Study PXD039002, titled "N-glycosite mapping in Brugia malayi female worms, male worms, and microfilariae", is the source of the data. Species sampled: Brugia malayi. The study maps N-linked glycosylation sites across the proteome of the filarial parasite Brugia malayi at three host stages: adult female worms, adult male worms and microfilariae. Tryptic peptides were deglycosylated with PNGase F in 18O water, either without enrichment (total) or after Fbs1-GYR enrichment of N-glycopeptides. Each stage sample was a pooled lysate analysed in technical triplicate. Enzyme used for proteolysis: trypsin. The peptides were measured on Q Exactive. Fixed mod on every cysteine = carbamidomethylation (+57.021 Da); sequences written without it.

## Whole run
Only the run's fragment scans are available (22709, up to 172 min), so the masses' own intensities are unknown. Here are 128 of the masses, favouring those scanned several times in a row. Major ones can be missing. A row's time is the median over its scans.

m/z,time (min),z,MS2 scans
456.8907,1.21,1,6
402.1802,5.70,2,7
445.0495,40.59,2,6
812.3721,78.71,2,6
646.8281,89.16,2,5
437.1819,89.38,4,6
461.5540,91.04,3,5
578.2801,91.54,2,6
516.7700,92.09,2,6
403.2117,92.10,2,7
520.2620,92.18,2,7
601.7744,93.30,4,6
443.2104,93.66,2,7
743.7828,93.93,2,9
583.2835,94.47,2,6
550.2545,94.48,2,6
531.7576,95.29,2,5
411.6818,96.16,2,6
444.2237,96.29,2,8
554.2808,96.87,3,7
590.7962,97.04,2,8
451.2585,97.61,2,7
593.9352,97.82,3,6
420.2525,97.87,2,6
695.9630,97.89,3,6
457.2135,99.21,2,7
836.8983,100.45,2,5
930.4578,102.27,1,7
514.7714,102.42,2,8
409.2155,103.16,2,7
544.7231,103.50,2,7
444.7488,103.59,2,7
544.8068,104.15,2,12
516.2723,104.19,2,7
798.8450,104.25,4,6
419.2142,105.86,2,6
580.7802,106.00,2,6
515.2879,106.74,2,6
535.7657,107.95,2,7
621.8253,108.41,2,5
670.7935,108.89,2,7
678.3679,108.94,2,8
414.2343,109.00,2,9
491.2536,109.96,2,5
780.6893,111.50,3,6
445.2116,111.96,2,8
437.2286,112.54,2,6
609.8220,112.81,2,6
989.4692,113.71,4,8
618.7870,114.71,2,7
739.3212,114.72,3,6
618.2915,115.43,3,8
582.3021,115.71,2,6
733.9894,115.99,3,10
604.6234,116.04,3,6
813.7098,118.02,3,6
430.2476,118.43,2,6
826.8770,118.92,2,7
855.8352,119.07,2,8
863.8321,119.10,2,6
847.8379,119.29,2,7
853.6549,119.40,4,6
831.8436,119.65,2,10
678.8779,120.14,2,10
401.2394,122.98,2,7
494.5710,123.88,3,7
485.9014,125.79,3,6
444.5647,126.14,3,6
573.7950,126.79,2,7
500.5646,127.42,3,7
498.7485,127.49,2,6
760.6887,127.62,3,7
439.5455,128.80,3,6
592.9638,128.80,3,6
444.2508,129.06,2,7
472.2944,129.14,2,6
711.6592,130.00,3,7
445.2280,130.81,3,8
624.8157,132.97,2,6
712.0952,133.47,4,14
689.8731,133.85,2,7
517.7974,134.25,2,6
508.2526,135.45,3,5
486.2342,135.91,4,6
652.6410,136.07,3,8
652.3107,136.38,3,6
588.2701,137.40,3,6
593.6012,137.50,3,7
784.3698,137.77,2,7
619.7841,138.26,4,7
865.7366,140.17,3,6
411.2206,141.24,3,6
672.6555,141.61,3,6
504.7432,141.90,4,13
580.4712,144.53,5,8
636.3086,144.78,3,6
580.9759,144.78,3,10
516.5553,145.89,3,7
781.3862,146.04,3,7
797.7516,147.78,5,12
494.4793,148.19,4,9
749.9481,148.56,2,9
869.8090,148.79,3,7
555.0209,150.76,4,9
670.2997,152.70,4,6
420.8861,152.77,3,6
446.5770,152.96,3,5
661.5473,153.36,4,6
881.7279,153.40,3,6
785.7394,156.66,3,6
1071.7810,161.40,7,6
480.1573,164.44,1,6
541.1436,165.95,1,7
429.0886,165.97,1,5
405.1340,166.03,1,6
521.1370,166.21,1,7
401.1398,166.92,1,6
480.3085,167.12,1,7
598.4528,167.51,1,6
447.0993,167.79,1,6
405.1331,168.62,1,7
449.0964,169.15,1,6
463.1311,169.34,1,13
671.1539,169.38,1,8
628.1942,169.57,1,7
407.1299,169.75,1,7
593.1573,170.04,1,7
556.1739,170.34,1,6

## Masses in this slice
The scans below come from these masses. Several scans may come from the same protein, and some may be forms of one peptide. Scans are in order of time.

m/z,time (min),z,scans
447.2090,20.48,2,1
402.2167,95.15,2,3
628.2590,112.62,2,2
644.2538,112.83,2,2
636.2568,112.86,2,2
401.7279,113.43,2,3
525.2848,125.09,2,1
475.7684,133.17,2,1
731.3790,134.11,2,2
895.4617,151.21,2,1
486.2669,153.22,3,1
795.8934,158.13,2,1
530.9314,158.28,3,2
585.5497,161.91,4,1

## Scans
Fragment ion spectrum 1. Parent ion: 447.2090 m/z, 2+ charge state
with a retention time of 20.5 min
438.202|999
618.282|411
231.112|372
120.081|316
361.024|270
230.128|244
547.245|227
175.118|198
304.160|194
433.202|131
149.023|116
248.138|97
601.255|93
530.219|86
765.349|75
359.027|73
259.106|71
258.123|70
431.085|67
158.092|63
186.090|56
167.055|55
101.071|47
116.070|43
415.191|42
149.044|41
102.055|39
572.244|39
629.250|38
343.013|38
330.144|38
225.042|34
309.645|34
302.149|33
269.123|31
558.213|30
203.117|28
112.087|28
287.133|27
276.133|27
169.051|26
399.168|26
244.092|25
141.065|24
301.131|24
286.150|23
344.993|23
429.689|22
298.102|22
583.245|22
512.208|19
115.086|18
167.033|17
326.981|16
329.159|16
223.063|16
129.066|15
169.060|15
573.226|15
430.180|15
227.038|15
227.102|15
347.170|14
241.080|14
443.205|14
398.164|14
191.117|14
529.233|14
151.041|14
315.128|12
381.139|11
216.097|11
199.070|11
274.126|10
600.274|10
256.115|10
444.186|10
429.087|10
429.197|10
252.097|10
Fragment ions: 175.118 (y1 +R); 304.160 (y2 +E); 433.202 (y3 +E); 547.245 (y4 +N); 274.126 (y4^2+); 618.282 (y5 +A); 309.645 (y5^2+); 765.349 (y6 +F); 276.133 (b2 +QF); 347.170 (b3 +A); 158.092 (y1-NH3); 286.150 (y2-H2O); 287.133 (y2-NH3); 415.191 (y3-H2O); 529.233 (y4-H2O); 530.219 (y4-NH3); 600.274 (y5-H2O); 601.255 (y5-NH3); 301.131 (y5-NH3^2+); 258.123 (b2-H2O); 259.106 (b2-NH3); 329.159 (b3-H2O); 330.144 (b3-NH3); 443.205 (b4-H2O); 444.186 (b4-NH3); 572.244 (b5-H2O); 573.226 (b5-NH3); 101.071 (a1); 248.138 (a2); 438.202 (precursor-H2O^2+); 216.097 (internal NE-CO); 244.092 (internal NE); 315.128 (internal ANE); 102.055 (Imm-E); 112.087 (Imm-R-NH3); 120.081 (Imm-F)
Likeliest peptide: QFANEER (0.99)
Source protein: 2,3-bisphosphoglycerate-independent phosphoglycerate mutase (ipgm-1, Q4VWF8)

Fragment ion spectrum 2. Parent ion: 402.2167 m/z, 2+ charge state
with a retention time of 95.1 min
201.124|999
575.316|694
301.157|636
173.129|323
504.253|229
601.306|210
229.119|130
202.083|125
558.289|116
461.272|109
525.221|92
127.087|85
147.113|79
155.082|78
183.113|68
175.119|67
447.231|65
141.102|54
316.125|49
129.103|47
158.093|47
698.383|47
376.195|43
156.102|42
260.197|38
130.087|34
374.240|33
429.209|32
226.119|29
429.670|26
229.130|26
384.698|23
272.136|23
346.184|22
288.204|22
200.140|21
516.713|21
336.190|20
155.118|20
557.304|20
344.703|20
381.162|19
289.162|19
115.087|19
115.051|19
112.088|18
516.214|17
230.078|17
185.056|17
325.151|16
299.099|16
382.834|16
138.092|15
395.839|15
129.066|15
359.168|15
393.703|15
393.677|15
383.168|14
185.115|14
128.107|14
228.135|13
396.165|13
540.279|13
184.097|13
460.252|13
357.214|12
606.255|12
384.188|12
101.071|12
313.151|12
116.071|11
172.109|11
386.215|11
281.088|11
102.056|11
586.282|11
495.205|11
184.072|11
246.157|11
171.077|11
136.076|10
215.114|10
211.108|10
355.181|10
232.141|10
Fragment ions: 147.113 (y1 +K); 260.197 (y2 +I); 374.240 (y3 +N); 461.272 (y4 +S); 575.316 (y5 +N); 344.703 (y6^2+ +L); 229.119 (b2 +DL); 129.103 (y1-H2O); 130.087 (y1-NH3); 357.214 (y3-NH3); 557.304 (y5-H2O); 558.289 (y5-NH3); 336.190 (y6-NH3^2+); 211.108 (b2-H2O); 325.151 (b3-H2O); 201.124 (a2); 393.703 (precursor-NH3^2+); 184.072 (internal NS-H2O); 200.140 (internal LN-CO); 202.083 (internal NS); 228.135 (internal LN); 316.125 (internal NSN); 429.209 (internal LNSN)
Likeliest peptide: DLNSNIK (0.99)
Source protein: 2,3-bisphosphoglycerate-independent phosphoglycerate mutase (ipgm-1, Q4VWF8)
Further peaks fit a co-eluting peptide: SLPGASGGR (2+), giving 175.119 (y1); 232.141 (y2); 289.162 (y3); 376.195 (y4); 447.231 (y5); 504.253 (y6); 601.306 (y7)

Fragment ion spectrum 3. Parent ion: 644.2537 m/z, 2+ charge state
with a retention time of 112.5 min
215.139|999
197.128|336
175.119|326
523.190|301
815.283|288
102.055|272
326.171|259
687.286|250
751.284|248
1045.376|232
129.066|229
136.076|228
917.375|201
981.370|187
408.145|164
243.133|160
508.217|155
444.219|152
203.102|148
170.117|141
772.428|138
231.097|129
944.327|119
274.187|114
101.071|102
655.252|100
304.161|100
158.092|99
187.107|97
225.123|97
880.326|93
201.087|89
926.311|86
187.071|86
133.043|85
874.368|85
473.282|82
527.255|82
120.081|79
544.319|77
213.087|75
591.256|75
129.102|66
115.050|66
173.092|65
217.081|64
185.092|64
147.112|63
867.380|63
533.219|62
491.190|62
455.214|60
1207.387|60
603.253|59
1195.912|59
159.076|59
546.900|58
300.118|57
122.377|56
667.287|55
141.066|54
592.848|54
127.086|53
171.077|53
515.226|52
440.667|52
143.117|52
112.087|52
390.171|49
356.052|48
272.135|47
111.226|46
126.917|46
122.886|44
Fragment ions: 175.119 (y1 +R); 304.161 (y2 +E); 508.217 (y4 +GM[Oxidation]); 655.252 (y5 +M[Oxidation]); 815.283 (y6 +C); 408.145 (y6^2+); 944.327 (y7 +E); 1045.376 (y8 +T); 523.190 (y8^2+); 243.133 (b2 +EI); 158.092 (y1-NH3); 444.219 (y4-CH4SO); 491.190 (y4-NH3); 591.256 (y5-CH4SO); 751.284 (y6-CH4SO); 880.326 (y7-CH4SO); 926.311 (y7-H2O); 981.370 (y8-CH4SO); 225.123 (b2-H2O); 326.171 (b3-H2O); 455.214 (b4-H2O); 102.055 (a1); 215.139 (a2); 203.102 (internal TE-CO); 213.087 (internal TE-H2O); 231.097 (internal TE); 112.087 (Imm-R-NH3); 133.043 (Imm-C(cam))
Likeliest peptide: EITECM[Oxidation]GM[Oxidation]ER (0.99)
Source protein: 2,3-bisphosphoglycerate-independent phosphoglycerate mutase (ipgm-1, Q4VWF8)

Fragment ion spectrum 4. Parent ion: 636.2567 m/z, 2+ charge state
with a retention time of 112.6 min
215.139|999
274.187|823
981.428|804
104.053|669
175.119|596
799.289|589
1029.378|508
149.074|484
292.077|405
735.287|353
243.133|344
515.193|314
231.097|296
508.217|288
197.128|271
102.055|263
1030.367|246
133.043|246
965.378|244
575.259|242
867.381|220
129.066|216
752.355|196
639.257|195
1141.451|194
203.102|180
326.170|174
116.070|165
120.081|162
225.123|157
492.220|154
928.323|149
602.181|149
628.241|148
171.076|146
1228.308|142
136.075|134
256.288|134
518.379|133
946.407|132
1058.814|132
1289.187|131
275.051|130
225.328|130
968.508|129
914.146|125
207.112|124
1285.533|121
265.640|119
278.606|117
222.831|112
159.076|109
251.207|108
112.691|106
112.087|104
Compared with scan 3, this peptide measures about 15.99 Da lighter. The peaks in common include scan 3's b2, y1 and y4. Moved by the same mass, divided by the ion's charge: that scan's y5 to 639.257, y6 to 799.289, y7 to 928.323, y8 to 1029.378, y8^2+ to 515.193.
Fragment ions: 175.119 (y1 +R); 508.217 (y4 +GM[Oxidation]E); 639.257 (y5 +M); 799.289 (y6 +C); 928.323 (y7 +E); 1029.378 (y8 +T); 515.193 (y8^2+); 243.133 (b2 +EI); 575.259 (y5-CH4SO); 735.287 (y6-CH4SO); 965.378 (y8-CH4SO); 225.123 (b2-H2O); 326.170 (b3-H2O); 102.055 (a1); 215.139 (a2); 104.053 (Imm-M); 112.087 (Imm-R-NH3); 133.043 (Imm-C(cam))
Likeliest peptide: EITECMGM[Oxidation]ER (0.55); EITECM[Oxidation]GMER (0.40)
Source protein: 2,3-bisphosphoglycerate-independent phosphoglycerate mutase (ipgm-1, Q4VWF8)

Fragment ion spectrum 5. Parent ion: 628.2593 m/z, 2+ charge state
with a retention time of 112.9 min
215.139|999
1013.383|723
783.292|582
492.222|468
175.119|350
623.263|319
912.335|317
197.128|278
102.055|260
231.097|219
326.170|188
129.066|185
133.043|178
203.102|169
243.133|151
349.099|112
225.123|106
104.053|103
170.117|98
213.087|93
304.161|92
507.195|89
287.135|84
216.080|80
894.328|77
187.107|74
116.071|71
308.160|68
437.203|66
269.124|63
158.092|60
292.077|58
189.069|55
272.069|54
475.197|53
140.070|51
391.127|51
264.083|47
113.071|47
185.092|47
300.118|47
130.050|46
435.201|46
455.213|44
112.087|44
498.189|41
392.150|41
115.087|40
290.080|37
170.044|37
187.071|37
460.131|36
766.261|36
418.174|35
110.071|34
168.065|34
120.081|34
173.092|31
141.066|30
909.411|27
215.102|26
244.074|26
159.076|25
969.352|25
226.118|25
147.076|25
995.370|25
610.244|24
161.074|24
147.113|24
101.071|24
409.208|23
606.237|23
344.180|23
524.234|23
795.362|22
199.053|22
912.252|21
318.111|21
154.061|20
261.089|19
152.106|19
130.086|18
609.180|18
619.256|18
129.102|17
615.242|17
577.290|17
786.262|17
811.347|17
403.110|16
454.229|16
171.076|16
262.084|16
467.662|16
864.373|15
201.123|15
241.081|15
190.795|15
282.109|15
Compared with scan 3, this peptide measures about 31.99 Da lighter. The peaks in common include scan 3's b2, y1 and y2. Moved by the same mass, divided by the ion's charge: that scan's y5 to 623.263, y6 to 783.292, y6^2+ to 392.150, y7 to 912.335, y8 to 1013.383.
Fragment ions: 175.119 (y1 +R); 304.161 (y2 +E); 435.201 (y3 +M); 492.222 (y4 +G); 623.263 (y5 +M); 783.292 (y6 +C); 392.150 (y6^2+); 912.335 (y7 +E); 1013.383 (y8 +T); 507.195 (y8^2+); 243.133 (b2 +EI); 344.180 (b3 +T); 158.092 (y1-NH3); 287.135 (y2-NH3); 418.174 (y3-NH3); 475.197 (y4-NH3); 606.237 (y5-NH3); 766.261 (y6-NH3); 894.328 (y7-H2O); 995.370 (y8-H2O); 498.189 (y8-H2O^2+); 225.123 (b2-H2O); 326.170 (b3-H2O); 455.213 (b4-H2O); 615.242 (b5-H2O); 102.055 (a1); 215.139 (a2); 619.256 (precursor-H2O^2+); 161.074 (internal MG-CO); 189.069 (internal MG); 203.102 (internal TE-CO); 213.087 (internal TE-H2O); 231.097 (internal TE); 261.089 (internal ME); 262.084 (internal EC-CO); 264.083 (internal CM-CO); 272.069 (internal EC-H2O); 290.080 (internal EC); 292.077 (internal CM); 318.111 (internal GME); 349.099 (internal CMG); 391.127 (internal TEC); 104.053 (Imm-M); 112.087 (Imm-R-NH3); 133.043 (Imm-C(cam))
Likeliest peptide: EITECMGMER (0.99)
Source protein: 2,3-bisphosphoglycerate-independent phosphoglycerate mutase (ipgm-1, Q4VWF8)

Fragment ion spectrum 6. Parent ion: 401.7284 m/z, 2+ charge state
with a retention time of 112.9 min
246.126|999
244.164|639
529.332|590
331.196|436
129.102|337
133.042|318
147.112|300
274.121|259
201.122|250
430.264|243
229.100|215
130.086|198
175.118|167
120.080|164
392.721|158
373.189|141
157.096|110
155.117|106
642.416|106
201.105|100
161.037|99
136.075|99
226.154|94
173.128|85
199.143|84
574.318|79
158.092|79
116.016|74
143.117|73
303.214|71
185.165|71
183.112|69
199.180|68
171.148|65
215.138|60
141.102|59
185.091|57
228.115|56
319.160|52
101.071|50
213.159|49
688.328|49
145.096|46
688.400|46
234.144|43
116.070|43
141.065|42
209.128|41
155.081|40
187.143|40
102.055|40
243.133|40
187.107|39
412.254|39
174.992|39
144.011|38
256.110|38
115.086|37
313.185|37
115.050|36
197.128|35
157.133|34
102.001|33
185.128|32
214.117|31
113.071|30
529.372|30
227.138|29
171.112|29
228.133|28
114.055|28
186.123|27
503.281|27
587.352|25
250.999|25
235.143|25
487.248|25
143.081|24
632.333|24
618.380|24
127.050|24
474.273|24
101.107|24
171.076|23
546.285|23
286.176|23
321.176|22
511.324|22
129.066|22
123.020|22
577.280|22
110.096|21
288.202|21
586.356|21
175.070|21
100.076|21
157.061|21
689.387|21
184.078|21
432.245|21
Fragment ions: 147.112 (y1 +K); 244.164 (y2 +P); 331.196 (y3 +S); 430.264 (y4 +V); 529.332 (y5 +V); 642.416 (y6 +L); 274.121 (b2 +CL); 373.189 (b3 +V); 129.102 (y1-H2O); 130.086 (y1-NH3); 226.154 (y2-H2O); 227.138 (y2-NH3); 313.185 (y3-H2O); 412.254 (y4-H2O); 511.324 (y5-H2O); 256.110 (b2-H2O); 133.042 (a1); 246.126 (a2); 392.721 (precursor-H2O^2+); 157.096 (internal SP-CO); 171.148 (internal VV-CO); 185.091 (internal SP); 185.165 (internal LV-CO); 187.107 (internal VS); 199.143 (internal VV); 213.159 (internal LV); 286.176 (internal VVS); 101.107 (Imm-K)
Likeliest peptide: CLVVSPK (0.99)
Source protein: 2,3-bisphosphoglycerate-independent phosphoglycerate mutase (ipgm-1, Q4VWF8)

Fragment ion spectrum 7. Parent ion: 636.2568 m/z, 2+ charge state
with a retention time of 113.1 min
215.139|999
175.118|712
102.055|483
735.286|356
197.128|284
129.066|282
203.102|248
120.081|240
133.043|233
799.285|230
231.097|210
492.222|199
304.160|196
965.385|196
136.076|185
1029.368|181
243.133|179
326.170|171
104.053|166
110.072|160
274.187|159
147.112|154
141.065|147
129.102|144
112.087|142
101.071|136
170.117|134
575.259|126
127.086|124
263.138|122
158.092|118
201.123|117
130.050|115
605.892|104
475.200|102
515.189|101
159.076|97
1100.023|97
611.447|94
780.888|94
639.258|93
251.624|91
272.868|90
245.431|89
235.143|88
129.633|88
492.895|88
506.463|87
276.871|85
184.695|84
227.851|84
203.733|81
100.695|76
Against scan 3, this peptide measures about 15.99 Da lighter. Shared peaks include scan 3's b2, y1 and y2. Shifted by that mass, divided by the ion's charge: that scan's y4 to 492.222, y5 to 639.258, y6 to 799.285, y8 to 1029.368, y8^2+ to 515.189.
Fragment ions: 175.118 (y1 +R); 304.160 (y2 +E); 492.222 (y4 +GM); 639.258 (y5 +M[Oxidation]); 799.285 (y6 +C); 1029.368 (y8 +TE); 515.189 (y8^2+); 243.133 (b2 +EI); 158.092 (y1-NH3); 475.200 (y4-NH3); 575.259 (y5-CH4SO); 735.286 (y6-CH4SO); 326.170 (b3-H2O); 102.055 (a1); 215.139 (a2); 203.102 (internal TE-CO); 231.097 (internal TE); 104.053 (Imm-M); 112.087 (Imm-R-NH3); 133.043 (Imm-C(cam))
Likeliest peptide: EITECM[Oxidation]GMER (0.98)
Source protein: 2,3-bisphosphoglycerate-independent phosphoglycerate mutase (ipgm-1, Q4VWF8)

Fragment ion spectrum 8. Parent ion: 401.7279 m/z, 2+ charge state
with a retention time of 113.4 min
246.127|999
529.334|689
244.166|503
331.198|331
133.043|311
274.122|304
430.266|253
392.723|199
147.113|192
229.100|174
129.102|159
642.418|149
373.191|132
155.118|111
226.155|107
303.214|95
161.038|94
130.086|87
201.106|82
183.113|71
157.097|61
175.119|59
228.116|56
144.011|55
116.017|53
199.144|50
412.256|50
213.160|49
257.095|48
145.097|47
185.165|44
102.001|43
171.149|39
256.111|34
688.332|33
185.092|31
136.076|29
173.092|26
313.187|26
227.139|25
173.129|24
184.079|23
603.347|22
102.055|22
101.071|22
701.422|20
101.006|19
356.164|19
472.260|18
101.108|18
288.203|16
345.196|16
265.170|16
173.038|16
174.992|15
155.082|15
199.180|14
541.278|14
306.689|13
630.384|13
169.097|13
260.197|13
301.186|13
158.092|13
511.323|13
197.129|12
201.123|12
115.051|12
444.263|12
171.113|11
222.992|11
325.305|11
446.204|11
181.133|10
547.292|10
The same precursor as scan 6. The peaks in common include scan 6's b2, b3, y1, y2, y3, y4, y5 and y6.
Fragment ions: 147.113 (y1 +K); 244.166 (y2 +P); 331.198 (y3 +S); 430.266 (y4 +V); 529.334 (y5 +V); 265.170 (y5^2+); 642.418 (y6 +L); 274.122 (b2 +CL); 373.191 (b3 +V); 472.260 (b4 +V); 129.102 (y1-H2O); 130.086 (y1-NH3); 226.155 (y2-H2O); 227.139 (y2-NH3); 313.187 (y3-H2O); 412.256 (y4-H2O); 511.323 (y5-H2O); 256.111 (b2-H2O); 541.278 (b5-H2O); 133.043 (a1); 246.127 (a2); 345.196 (a3); 444.263 (a4); 392.723 (precursor-H2O^2+); 157.097 (internal SP-CO); 171.149 (internal VV-CO); 185.092 (internal SP); 185.165 (internal LV-CO); 199.144 (internal VV); 213.160 (internal LV); 101.108 (Imm-K)
Likeliest peptide: CLVVSPK (0.99)
Source protein: 2,3-bisphosphoglycerate-independent phosphoglycerate mutase (ipgm-1, Q4VWF8)

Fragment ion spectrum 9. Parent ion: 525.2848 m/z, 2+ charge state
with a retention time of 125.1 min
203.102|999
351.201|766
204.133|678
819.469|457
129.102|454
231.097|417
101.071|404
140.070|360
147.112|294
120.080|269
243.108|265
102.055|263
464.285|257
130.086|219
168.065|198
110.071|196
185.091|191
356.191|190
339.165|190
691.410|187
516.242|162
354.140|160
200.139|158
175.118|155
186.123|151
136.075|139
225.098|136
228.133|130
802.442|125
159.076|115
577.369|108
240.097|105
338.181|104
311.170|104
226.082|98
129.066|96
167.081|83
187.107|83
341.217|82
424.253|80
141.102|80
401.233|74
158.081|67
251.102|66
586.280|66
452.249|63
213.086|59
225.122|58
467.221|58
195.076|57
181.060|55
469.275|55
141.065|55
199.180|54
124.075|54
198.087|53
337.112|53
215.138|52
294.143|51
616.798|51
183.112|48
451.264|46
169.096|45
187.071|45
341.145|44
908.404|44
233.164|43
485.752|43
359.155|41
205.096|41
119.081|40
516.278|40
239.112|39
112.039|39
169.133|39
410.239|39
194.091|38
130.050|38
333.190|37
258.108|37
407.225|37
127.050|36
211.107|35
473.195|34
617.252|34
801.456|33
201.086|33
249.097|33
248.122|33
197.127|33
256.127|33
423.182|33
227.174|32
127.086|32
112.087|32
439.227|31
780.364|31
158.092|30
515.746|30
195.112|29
Fragment ions: 147.112 (y1 +K); 204.133 (y2 +G); 351.201 (y3 +F); 464.285 (y4 +I); 577.369 (y5 +L); 691.410 (y6 +N); 819.469 (y7 +Q); 410.239 (y7^2+); 231.097 (b2 +TE); 359.155 (b3 +Q); 473.195 (b4 +N); 586.280 (b5 +L); 129.102 (y1-H2O); 130.086 (y1-NH3); 186.123 (y2-H2O); 187.107 (y2-NH3); 333.190 (y3-H2O); 802.442 (y7-NH3); 213.086 (b2-H2O); 341.145 (b3-H2O); 203.102 (a2); 516.278 (precursor-H2O^2+); 199.180 (internal LI-CO); 200.139 (internal NL-CO); 205.096 (internal FG); 227.174 (internal LI); 228.133 (internal NL); 240.097 (internal EQ-H2O); 243.108 (internal QN); 258.108 (internal EQ); 341.217 (internal NLI); 356.191 (internal QNL); 469.275 (internal QNLI); 101.071 (Imm-Q); 102.055 (Imm-E); 120.080 (Imm-F)
Likeliest peptide: TEQNLIFGK (0.99)
Source protein: Profilin (Bm3826, A0A0I9N6P9)

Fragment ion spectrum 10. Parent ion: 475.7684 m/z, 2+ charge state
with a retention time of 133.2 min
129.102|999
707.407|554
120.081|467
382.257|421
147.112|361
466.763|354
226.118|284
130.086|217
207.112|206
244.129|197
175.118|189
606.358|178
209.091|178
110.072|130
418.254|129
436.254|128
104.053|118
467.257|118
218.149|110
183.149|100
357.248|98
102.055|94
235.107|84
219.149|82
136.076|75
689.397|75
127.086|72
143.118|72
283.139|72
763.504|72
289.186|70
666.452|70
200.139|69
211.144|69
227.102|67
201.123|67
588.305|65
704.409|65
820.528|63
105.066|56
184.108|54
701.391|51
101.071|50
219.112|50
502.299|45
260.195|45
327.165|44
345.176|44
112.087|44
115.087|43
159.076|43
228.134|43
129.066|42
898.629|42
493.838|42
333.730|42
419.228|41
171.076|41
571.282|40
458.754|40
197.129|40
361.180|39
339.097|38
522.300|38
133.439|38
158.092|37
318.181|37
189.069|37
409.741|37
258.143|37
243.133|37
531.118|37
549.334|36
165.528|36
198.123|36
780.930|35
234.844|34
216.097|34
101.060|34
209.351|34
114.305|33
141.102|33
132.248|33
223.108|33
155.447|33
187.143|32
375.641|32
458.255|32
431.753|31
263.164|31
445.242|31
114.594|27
Fragment ions: 147.112 (y1 +K); 218.149 (y2 +A); 289.186 (y3 +A); 436.254 (y4 +F); 549.334 (y5 +I); 606.358 (y6 +G); 707.407 (y7 +T); 418.254 (y8^2+ +K); 244.129 (b2 +DK); 345.176 (b3 +T); 258.143 (b5^2+ +GI); 129.102 (y1-H2O); 130.086 (y1-NH3); 200.139 (y2-H2O); 201.123 (y2-NH3); 419.228 (y4-NH3); 689.397 (y7-H2O); 409.741 (y8-NH3^2+); 226.118 (b2-H2O); 227.102 (b2-NH3); 327.165 (b3-H2O); 466.763 (precursor-H2O^2+); 467.257 (precursor-NH3^2+); 159.076 (internal TG); 219.112 (internal FA); 318.181 (internal GIF); 120.081 (Imm-F)
Likeliest peptide: DKTGIFAAK (0.99)
Source protein: Profilin (Bm3826, A0A0I9N6P9)

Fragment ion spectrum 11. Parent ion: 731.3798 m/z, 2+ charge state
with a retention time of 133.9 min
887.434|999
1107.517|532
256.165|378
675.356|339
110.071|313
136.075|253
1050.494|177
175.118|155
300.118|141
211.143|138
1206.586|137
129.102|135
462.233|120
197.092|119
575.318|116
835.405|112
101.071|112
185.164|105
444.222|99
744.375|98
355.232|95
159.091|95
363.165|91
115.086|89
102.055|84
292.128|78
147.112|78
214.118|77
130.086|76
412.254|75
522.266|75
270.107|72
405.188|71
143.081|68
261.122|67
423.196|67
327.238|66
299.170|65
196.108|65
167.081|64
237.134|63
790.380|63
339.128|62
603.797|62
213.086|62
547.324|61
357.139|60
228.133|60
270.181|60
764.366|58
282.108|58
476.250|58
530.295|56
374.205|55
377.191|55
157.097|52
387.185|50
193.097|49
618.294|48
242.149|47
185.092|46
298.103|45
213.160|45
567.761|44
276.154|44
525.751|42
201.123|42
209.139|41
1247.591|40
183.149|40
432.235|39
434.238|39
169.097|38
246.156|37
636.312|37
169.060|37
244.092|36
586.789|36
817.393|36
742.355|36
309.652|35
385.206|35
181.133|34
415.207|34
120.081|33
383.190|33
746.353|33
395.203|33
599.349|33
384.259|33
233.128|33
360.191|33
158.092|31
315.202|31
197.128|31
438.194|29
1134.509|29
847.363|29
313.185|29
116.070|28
Fragment ions: 175.118 (y1 +R); 246.156 (y2 +A); 432.235 (y3 +W); 675.356 (y6 +GSV); 790.380 (y7 +D); 887.434 (y8 +P); 444.222 (y8^2+); 1050.494 (y9 +Y); 525.751 (y9^2+); 1107.517 (y10 +G); 1206.586 (y11 +V); 603.797 (y11^2+); 143.081 (b2 +AA); 256.165 (b3 +I); 355.232 (b4 +V); 412.254 (b5 +G); 575.318 (b6 +Y); 158.092 (y1-NH3); 415.207 (y3-NH3); 387.185 (y7-NH3^2+); 115.086 (a2); 327.238 (a4); 384.259 (a5); 547.324 (a6); 129.102 (internal VG-CO); 157.097 (internal VG); 185.092 (internal PD-CO); 185.164 (internal IV-CO); 213.086 (internal PD); 213.160 (internal IV); 233.128 (internal YP-CO); 261.122 (internal YP); 270.107 (internal PDG); 270.181 (internal IVG); 357.139 (internal PDGS); 136.075 (Imm-Y); 159.091 (Imm-W)
Likeliest peptide: AAIVGYPDGSVWAR (0.99)
Source protein: Profilin (Bm3826, A0A0I9N6P9)

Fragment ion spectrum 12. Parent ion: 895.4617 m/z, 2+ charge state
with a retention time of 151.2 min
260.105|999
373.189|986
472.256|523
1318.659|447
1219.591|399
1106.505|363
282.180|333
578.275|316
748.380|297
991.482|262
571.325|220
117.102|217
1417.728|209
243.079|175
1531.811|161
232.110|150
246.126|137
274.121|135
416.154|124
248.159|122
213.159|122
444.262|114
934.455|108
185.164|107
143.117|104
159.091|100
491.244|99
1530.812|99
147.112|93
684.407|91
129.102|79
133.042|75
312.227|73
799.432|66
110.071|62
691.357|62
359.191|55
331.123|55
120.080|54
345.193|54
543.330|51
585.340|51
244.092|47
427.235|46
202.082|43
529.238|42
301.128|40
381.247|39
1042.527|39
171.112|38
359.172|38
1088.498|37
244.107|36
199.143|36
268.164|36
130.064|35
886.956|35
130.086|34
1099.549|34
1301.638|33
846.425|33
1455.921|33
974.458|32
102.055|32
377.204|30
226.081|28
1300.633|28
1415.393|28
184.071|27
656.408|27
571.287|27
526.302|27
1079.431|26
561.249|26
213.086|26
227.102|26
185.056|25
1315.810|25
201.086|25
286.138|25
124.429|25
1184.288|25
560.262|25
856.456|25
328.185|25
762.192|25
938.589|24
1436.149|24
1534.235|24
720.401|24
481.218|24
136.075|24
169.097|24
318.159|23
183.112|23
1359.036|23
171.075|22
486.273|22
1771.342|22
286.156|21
Fragment ions: 147.112 (y1 +K); 248.159 (y2 +T); 377.204 (y3 +E); 491.244 (y4 +N); 578.275 (y5 +S); 691.357 (y6 +I); 748.380 (y7 +G); 934.455 (y8 +W); 991.482 (y9 +G); 1106.505 (y10 +D); 1219.591 (y11 +I); 1318.659 (y12 +V); 1417.728 (y13 +V); 1530.812 (y14 +L); 260.105 (b2 +VC); 373.189 (b3 +L); 472.256 (b4 +V); 571.325 (b5 +V); 684.407 (b6 +I); 799.432 (b7 +D); 856.456 (b8 +G); 1042.527 (b9 +W); 1099.549 (b10 +G); 129.102 (y1-H2O); 130.086 (y1-NH3); 359.191 (y3-H2O); 560.262 (y5-H2O); 561.249 (y5-NH3); 974.458 (y9-NH3); 1088.498 (y10-H2O); 1301.638 (y12-NH3); 232.110 (a2); 345.193 (a3); 444.262 (a4); 543.330 (a5); 143.117 (internal GI-CO); 171.112 (internal GI); 184.071 (internal SN-H2O); 185.164 (internal LV-CO); 199.143 (internal VV); 202.082 (internal SN); 213.159 (internal LV); 226.081 (internal NE-H2O); 244.092 (internal NE); 244.107 (internal GW); 246.126 (internal CL-CO); 274.121 (internal CL); 286.138 (internal IDG); 301.128 (internal GWG); 312.227 (internal LVV); 328.185 (internal VID); 331.123 (internal SNE); 416.154 (internal DGWG); 102.055 (Imm-E); 133.042 (Imm-C(cam)); 159.091 (Imm-W); 1531.811 (y14 13C)
Likeliest peptide: VCLVVIDGWGISNETK (0.99)
Source protein: 2,3-bisphosphoglycerate-independent phosphoglycerate mutase (ipgm-1, Q4VWF8)

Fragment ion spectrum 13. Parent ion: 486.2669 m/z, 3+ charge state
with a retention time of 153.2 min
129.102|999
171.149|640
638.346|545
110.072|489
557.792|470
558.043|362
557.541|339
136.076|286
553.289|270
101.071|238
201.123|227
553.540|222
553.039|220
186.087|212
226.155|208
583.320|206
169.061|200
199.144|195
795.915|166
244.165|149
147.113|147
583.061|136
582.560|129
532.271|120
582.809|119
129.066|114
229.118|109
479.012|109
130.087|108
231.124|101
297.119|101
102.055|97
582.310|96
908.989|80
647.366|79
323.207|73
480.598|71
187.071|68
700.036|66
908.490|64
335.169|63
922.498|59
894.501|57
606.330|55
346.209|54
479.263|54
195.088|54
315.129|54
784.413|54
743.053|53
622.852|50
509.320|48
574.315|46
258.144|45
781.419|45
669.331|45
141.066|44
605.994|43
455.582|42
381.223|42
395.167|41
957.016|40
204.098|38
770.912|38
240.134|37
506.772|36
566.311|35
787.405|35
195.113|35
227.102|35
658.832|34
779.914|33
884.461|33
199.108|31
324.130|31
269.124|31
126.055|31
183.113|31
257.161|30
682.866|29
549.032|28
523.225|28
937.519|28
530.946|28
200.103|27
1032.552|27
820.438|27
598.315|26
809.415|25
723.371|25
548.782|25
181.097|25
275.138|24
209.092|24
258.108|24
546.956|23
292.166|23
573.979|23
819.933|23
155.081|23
Fragment ions: 147.113 (y1 +K); 244.165 (y2 +P); 381.223 (y3 +H); 509.320 (y4 +K); 937.519 (y8); 583.320 (y10^2+ +DL); 647.366 (y11^2+ +K); 292.166 (b2 +YK); 204.098 (b3^2+ +D); 129.102 (y1-H2O); 130.087 (y1-NH3); 226.155 (y2-H2O); 574.315 (y10-H2O^2+); 275.138 (b2-NH3); 598.315 (b10-H2O^2+); 480.598 (precursor-NH3^3+); 110.072 (Imm-H); 136.076 (Imm-Y)
Likeliest peptide: YKDLNSNIKHPK (0.95)
Source protein: 2,3-bisphosphoglycerate-independent phosphoglycerate mutase (ipgm-1, Q4VWF8)

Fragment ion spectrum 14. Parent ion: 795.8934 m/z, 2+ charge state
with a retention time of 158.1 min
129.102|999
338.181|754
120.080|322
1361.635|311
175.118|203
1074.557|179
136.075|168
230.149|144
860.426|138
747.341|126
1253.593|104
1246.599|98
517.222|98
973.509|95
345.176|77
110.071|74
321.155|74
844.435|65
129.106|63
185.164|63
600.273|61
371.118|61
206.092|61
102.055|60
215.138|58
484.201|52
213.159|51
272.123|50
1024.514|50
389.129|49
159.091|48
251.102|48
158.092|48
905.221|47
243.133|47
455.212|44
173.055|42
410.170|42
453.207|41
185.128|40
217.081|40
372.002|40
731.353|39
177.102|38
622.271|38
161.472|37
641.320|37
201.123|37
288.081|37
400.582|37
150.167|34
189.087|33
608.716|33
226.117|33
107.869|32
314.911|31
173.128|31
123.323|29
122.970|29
Fragment ions: 175.118 (y1 +R); 338.181 (y2 +Y); 453.207 (y3 +D); 600.273 (y4 +F); 747.341 (y5 +F); 860.426 (y6 +I); 973.509 (y7 +L); 1074.557 (y8 +T); 1246.599 (y10 +GD); 1361.635 (y11 +D); 230.149 (b2 +TK); 345.176 (b3 +D); 517.222 (b5 +GD); 731.353 (b7 +TL); 844.435 (b8 +I); 1253.593 (b11 +FFD); 158.092 (y1-NH3); 321.155 (y2-NH3); 173.055 (internal DG); 189.087 (internal DT-CO); 215.138 (internal TL); 217.081 (internal DT); 288.081 (internal DGD); 389.129 (internal DGDT); 410.170 (internal FFD); 120.080 (Imm-F); 136.075 (Imm-Y)
Likeliest peptide: TKDGDTLIFFDYR (0.99)
Source protein: 2,3-bisphosphoglycerate-independent phosphoglycerate mutase (ipgm-1, Q4VWF8)

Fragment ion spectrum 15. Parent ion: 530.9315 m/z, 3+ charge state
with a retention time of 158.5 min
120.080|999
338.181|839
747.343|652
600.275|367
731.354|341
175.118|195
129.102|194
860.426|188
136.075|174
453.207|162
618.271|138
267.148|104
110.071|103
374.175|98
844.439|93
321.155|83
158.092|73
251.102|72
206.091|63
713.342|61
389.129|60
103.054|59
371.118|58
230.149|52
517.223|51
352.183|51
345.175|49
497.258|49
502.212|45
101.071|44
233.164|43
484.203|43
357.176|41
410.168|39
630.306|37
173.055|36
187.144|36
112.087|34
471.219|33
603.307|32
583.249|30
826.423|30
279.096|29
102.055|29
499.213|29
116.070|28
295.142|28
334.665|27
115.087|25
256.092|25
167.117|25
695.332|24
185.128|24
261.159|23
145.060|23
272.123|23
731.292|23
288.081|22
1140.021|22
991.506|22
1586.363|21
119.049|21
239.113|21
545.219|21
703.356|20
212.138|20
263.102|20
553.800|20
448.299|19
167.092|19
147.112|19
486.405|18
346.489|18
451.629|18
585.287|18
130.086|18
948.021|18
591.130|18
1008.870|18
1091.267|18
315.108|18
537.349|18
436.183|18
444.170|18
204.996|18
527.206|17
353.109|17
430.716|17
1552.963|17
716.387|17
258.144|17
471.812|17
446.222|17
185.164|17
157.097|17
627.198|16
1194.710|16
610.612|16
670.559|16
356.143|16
The same neutral mass as scan 14, at another charge and at about the same time. Shared peaks include that scan's b7, b8, y1, y2, y3, y4, y5 and y6.
Fragment ions: 175.118 (y1 +R); 338.181 (y2 +Y); 453.207 (y3 +D); 600.275 (y4 +F); 747.343 (y5 +F); 374.175 (y5^2+); 860.426 (y6 +I); 430.716 (y6^2+); 230.149 (b2 +TK); 345.175 (b3 +D); 517.223 (b5 +GD); 618.271 (b6 +T); 731.354 (b7 +L); 844.439 (b8 +I); 991.506 (b9 +F); 158.092 (y1-NH3); 321.155 (y2-NH3); 436.183 (y3-NH3); 583.249 (y4-NH3); 212.138 (b2-H2O); 499.213 (b5-H2O); 713.342 (b7-H2O); 357.176 (b7-H2O^2+); 826.423 (b8-H2O); 703.356 (a7); 145.060 (internal DG-CO); 173.055 (internal DG); 233.164 (internal IF-CO); 251.102 (internal DY-CO); 261.159 (internal IF); 263.102 (internal FD); 267.148 (internal FF-CO); 279.096 (internal DY); 288.081 (internal DGD); 295.142 (internal FF); 389.129 (internal DGDT); 410.168 (internal FFD); 112.087 (Imm-R-NH3); 120.080 (Imm-F); 136.075 (Imm-Y)
Likeliest peptide: TKDGDTLIFFDYR (0.99)
Source protein: 2,3-bisphosphoglycerate-independent phosphoglycerate mutase (ipgm-1, Q4VWF8)

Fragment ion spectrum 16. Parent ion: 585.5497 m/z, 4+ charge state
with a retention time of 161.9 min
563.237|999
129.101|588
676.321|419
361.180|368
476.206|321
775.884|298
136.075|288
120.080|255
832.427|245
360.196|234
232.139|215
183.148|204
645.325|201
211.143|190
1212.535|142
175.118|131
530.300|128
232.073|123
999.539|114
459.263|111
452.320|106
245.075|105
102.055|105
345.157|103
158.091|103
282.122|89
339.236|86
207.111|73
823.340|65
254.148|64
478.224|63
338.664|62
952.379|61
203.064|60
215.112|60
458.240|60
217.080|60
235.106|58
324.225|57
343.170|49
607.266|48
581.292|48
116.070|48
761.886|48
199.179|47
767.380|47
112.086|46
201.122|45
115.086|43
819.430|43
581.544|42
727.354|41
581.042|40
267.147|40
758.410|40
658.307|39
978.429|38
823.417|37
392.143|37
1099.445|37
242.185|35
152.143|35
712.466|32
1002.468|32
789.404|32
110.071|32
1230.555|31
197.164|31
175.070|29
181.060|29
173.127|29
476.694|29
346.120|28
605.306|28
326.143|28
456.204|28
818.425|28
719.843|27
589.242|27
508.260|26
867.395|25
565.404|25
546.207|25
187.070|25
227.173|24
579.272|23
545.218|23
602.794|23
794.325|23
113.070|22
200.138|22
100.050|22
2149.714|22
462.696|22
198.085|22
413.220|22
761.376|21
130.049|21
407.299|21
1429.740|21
Fragment ions: 175.118 (y1 +R); 232.139 (y2 +G); 361.180 (y3 +E); 476.206 (y4 +D); 563.237 (y5 +S); 282.122 (y5^2+); 676.321 (y6 +L); 338.664 (y6^2+); 789.404 (y7 +I); 999.539 (y9 +PI); 235.106 (b2 +YA); 478.224 (b4 +KD); 607.266 (b5 +E); 823.340 (b7 +TD); 952.379 (b8 +E); 476.694 (b8^2+); 1099.445 (b9 +F); 1212.535 (b10 +L); 775.884 (b13^2+ +KPI); 832.427 (b14^2+ +I); 158.091 (y1-NH3); 215.112 (y2-NH3); 343.170 (y3-H2O); 546.207 (y5-NH3); 658.307 (y6-H2O); 823.417 (b14-H2O^2+); 207.111 (a2); 579.272 (a5); 581.042 (precursor-H2O^4+); 581.292 (precursor-NH3^4+); 173.127 (internal LS-CO); 175.070 (internal SD-CO); 183.148 (internal PI-CO); 187.070 (internal EG); 199.179 (internal II-CO); 200.138 (internal AK); 201.122 (internal LS); 203.064 (internal SD); 211.143 (internal PI); 217.080 (internal TD); 227.173 (internal II); 242.185 (internal LK); 245.075 (internal DE); 324.225 (internal PII); 339.236 (internal LKP); 346.120 (internal DET); 392.143 (internal DEF); 452.320 (internal LKPI); 102.055 (Imm-E); 112.086 (Imm-R-NH3); 120.080 (Imm-F); 136.075 (Imm-Y); 581.544 (precursor-NH3^4+ 13C)
Likeliest peptide: YAKDETDEFLKPIILSDEGR (0.99)
Source protein: 2,3-bisphosphoglycerate-independent phosphoglycerate mutase (ipgm-1, Q4VWF8)
Further peaks fit a co-eluting peptide: ACLIFFDEIDAVGGAR (3+), giving 232.073 (b2); 345.157 (b3); 360.196 (y4); 458.240 (b4); 459.263 (y5); 530.300 (y6); 605.306 (b5); 645.325 (y7); 758.410 (y8); 867.395 (b7)

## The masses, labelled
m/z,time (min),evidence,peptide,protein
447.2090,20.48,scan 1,QFANEER,ipgm-1
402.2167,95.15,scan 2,DLNSNIK,ipgm-1
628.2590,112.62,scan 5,EITECMGMER,ipgm-1
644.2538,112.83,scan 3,EITECM[Oxidation]GM[Oxidation]ER,ipgm-1
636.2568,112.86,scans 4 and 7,EITECM[Oxidation]GMER,ipgm-1
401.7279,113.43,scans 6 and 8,CLVVSPK,ipgm-1
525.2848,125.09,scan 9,TEQNLIFGK,Profilin (A0A0I9N6P9)
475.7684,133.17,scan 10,DKTGIFAAK,Profilin (A0A0I9N6P9)
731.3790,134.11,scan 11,AAIVGYPDGSVWAR,Profilin (A0A0I9N6P9)
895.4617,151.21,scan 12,VCLVVIDGWGISNETK,ipgm-1
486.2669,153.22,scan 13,YKDLNSNIKHPK,ipgm-1
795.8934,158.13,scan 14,TKDGDTLIFFDYR,ipgm-1
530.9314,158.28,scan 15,TKDGDTLIFFDYR,ipgm-1
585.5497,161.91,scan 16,YAKDETDEFLKPIILSDEGR,ipgm-1

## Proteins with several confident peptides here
- Scans 1, 2, 3, 4, 5, 6, 7, 8, 12, 13, 14, 15 and 16: 8 peptides of 2,3-bisphosphoglycerate-independent phosphoglycerate mutase (ipgm-1, Q4VWF8). These scans cover residues 8-23, 227-259, 265-286 and 349-362 of its 515 residues.
- Scans 9, 10 and 11: 3 peptides of Profilin (Bm3826, A0A0I9N6P9). These scans cover residues 28-41, 85-93 and 95-103 of its 137 residues.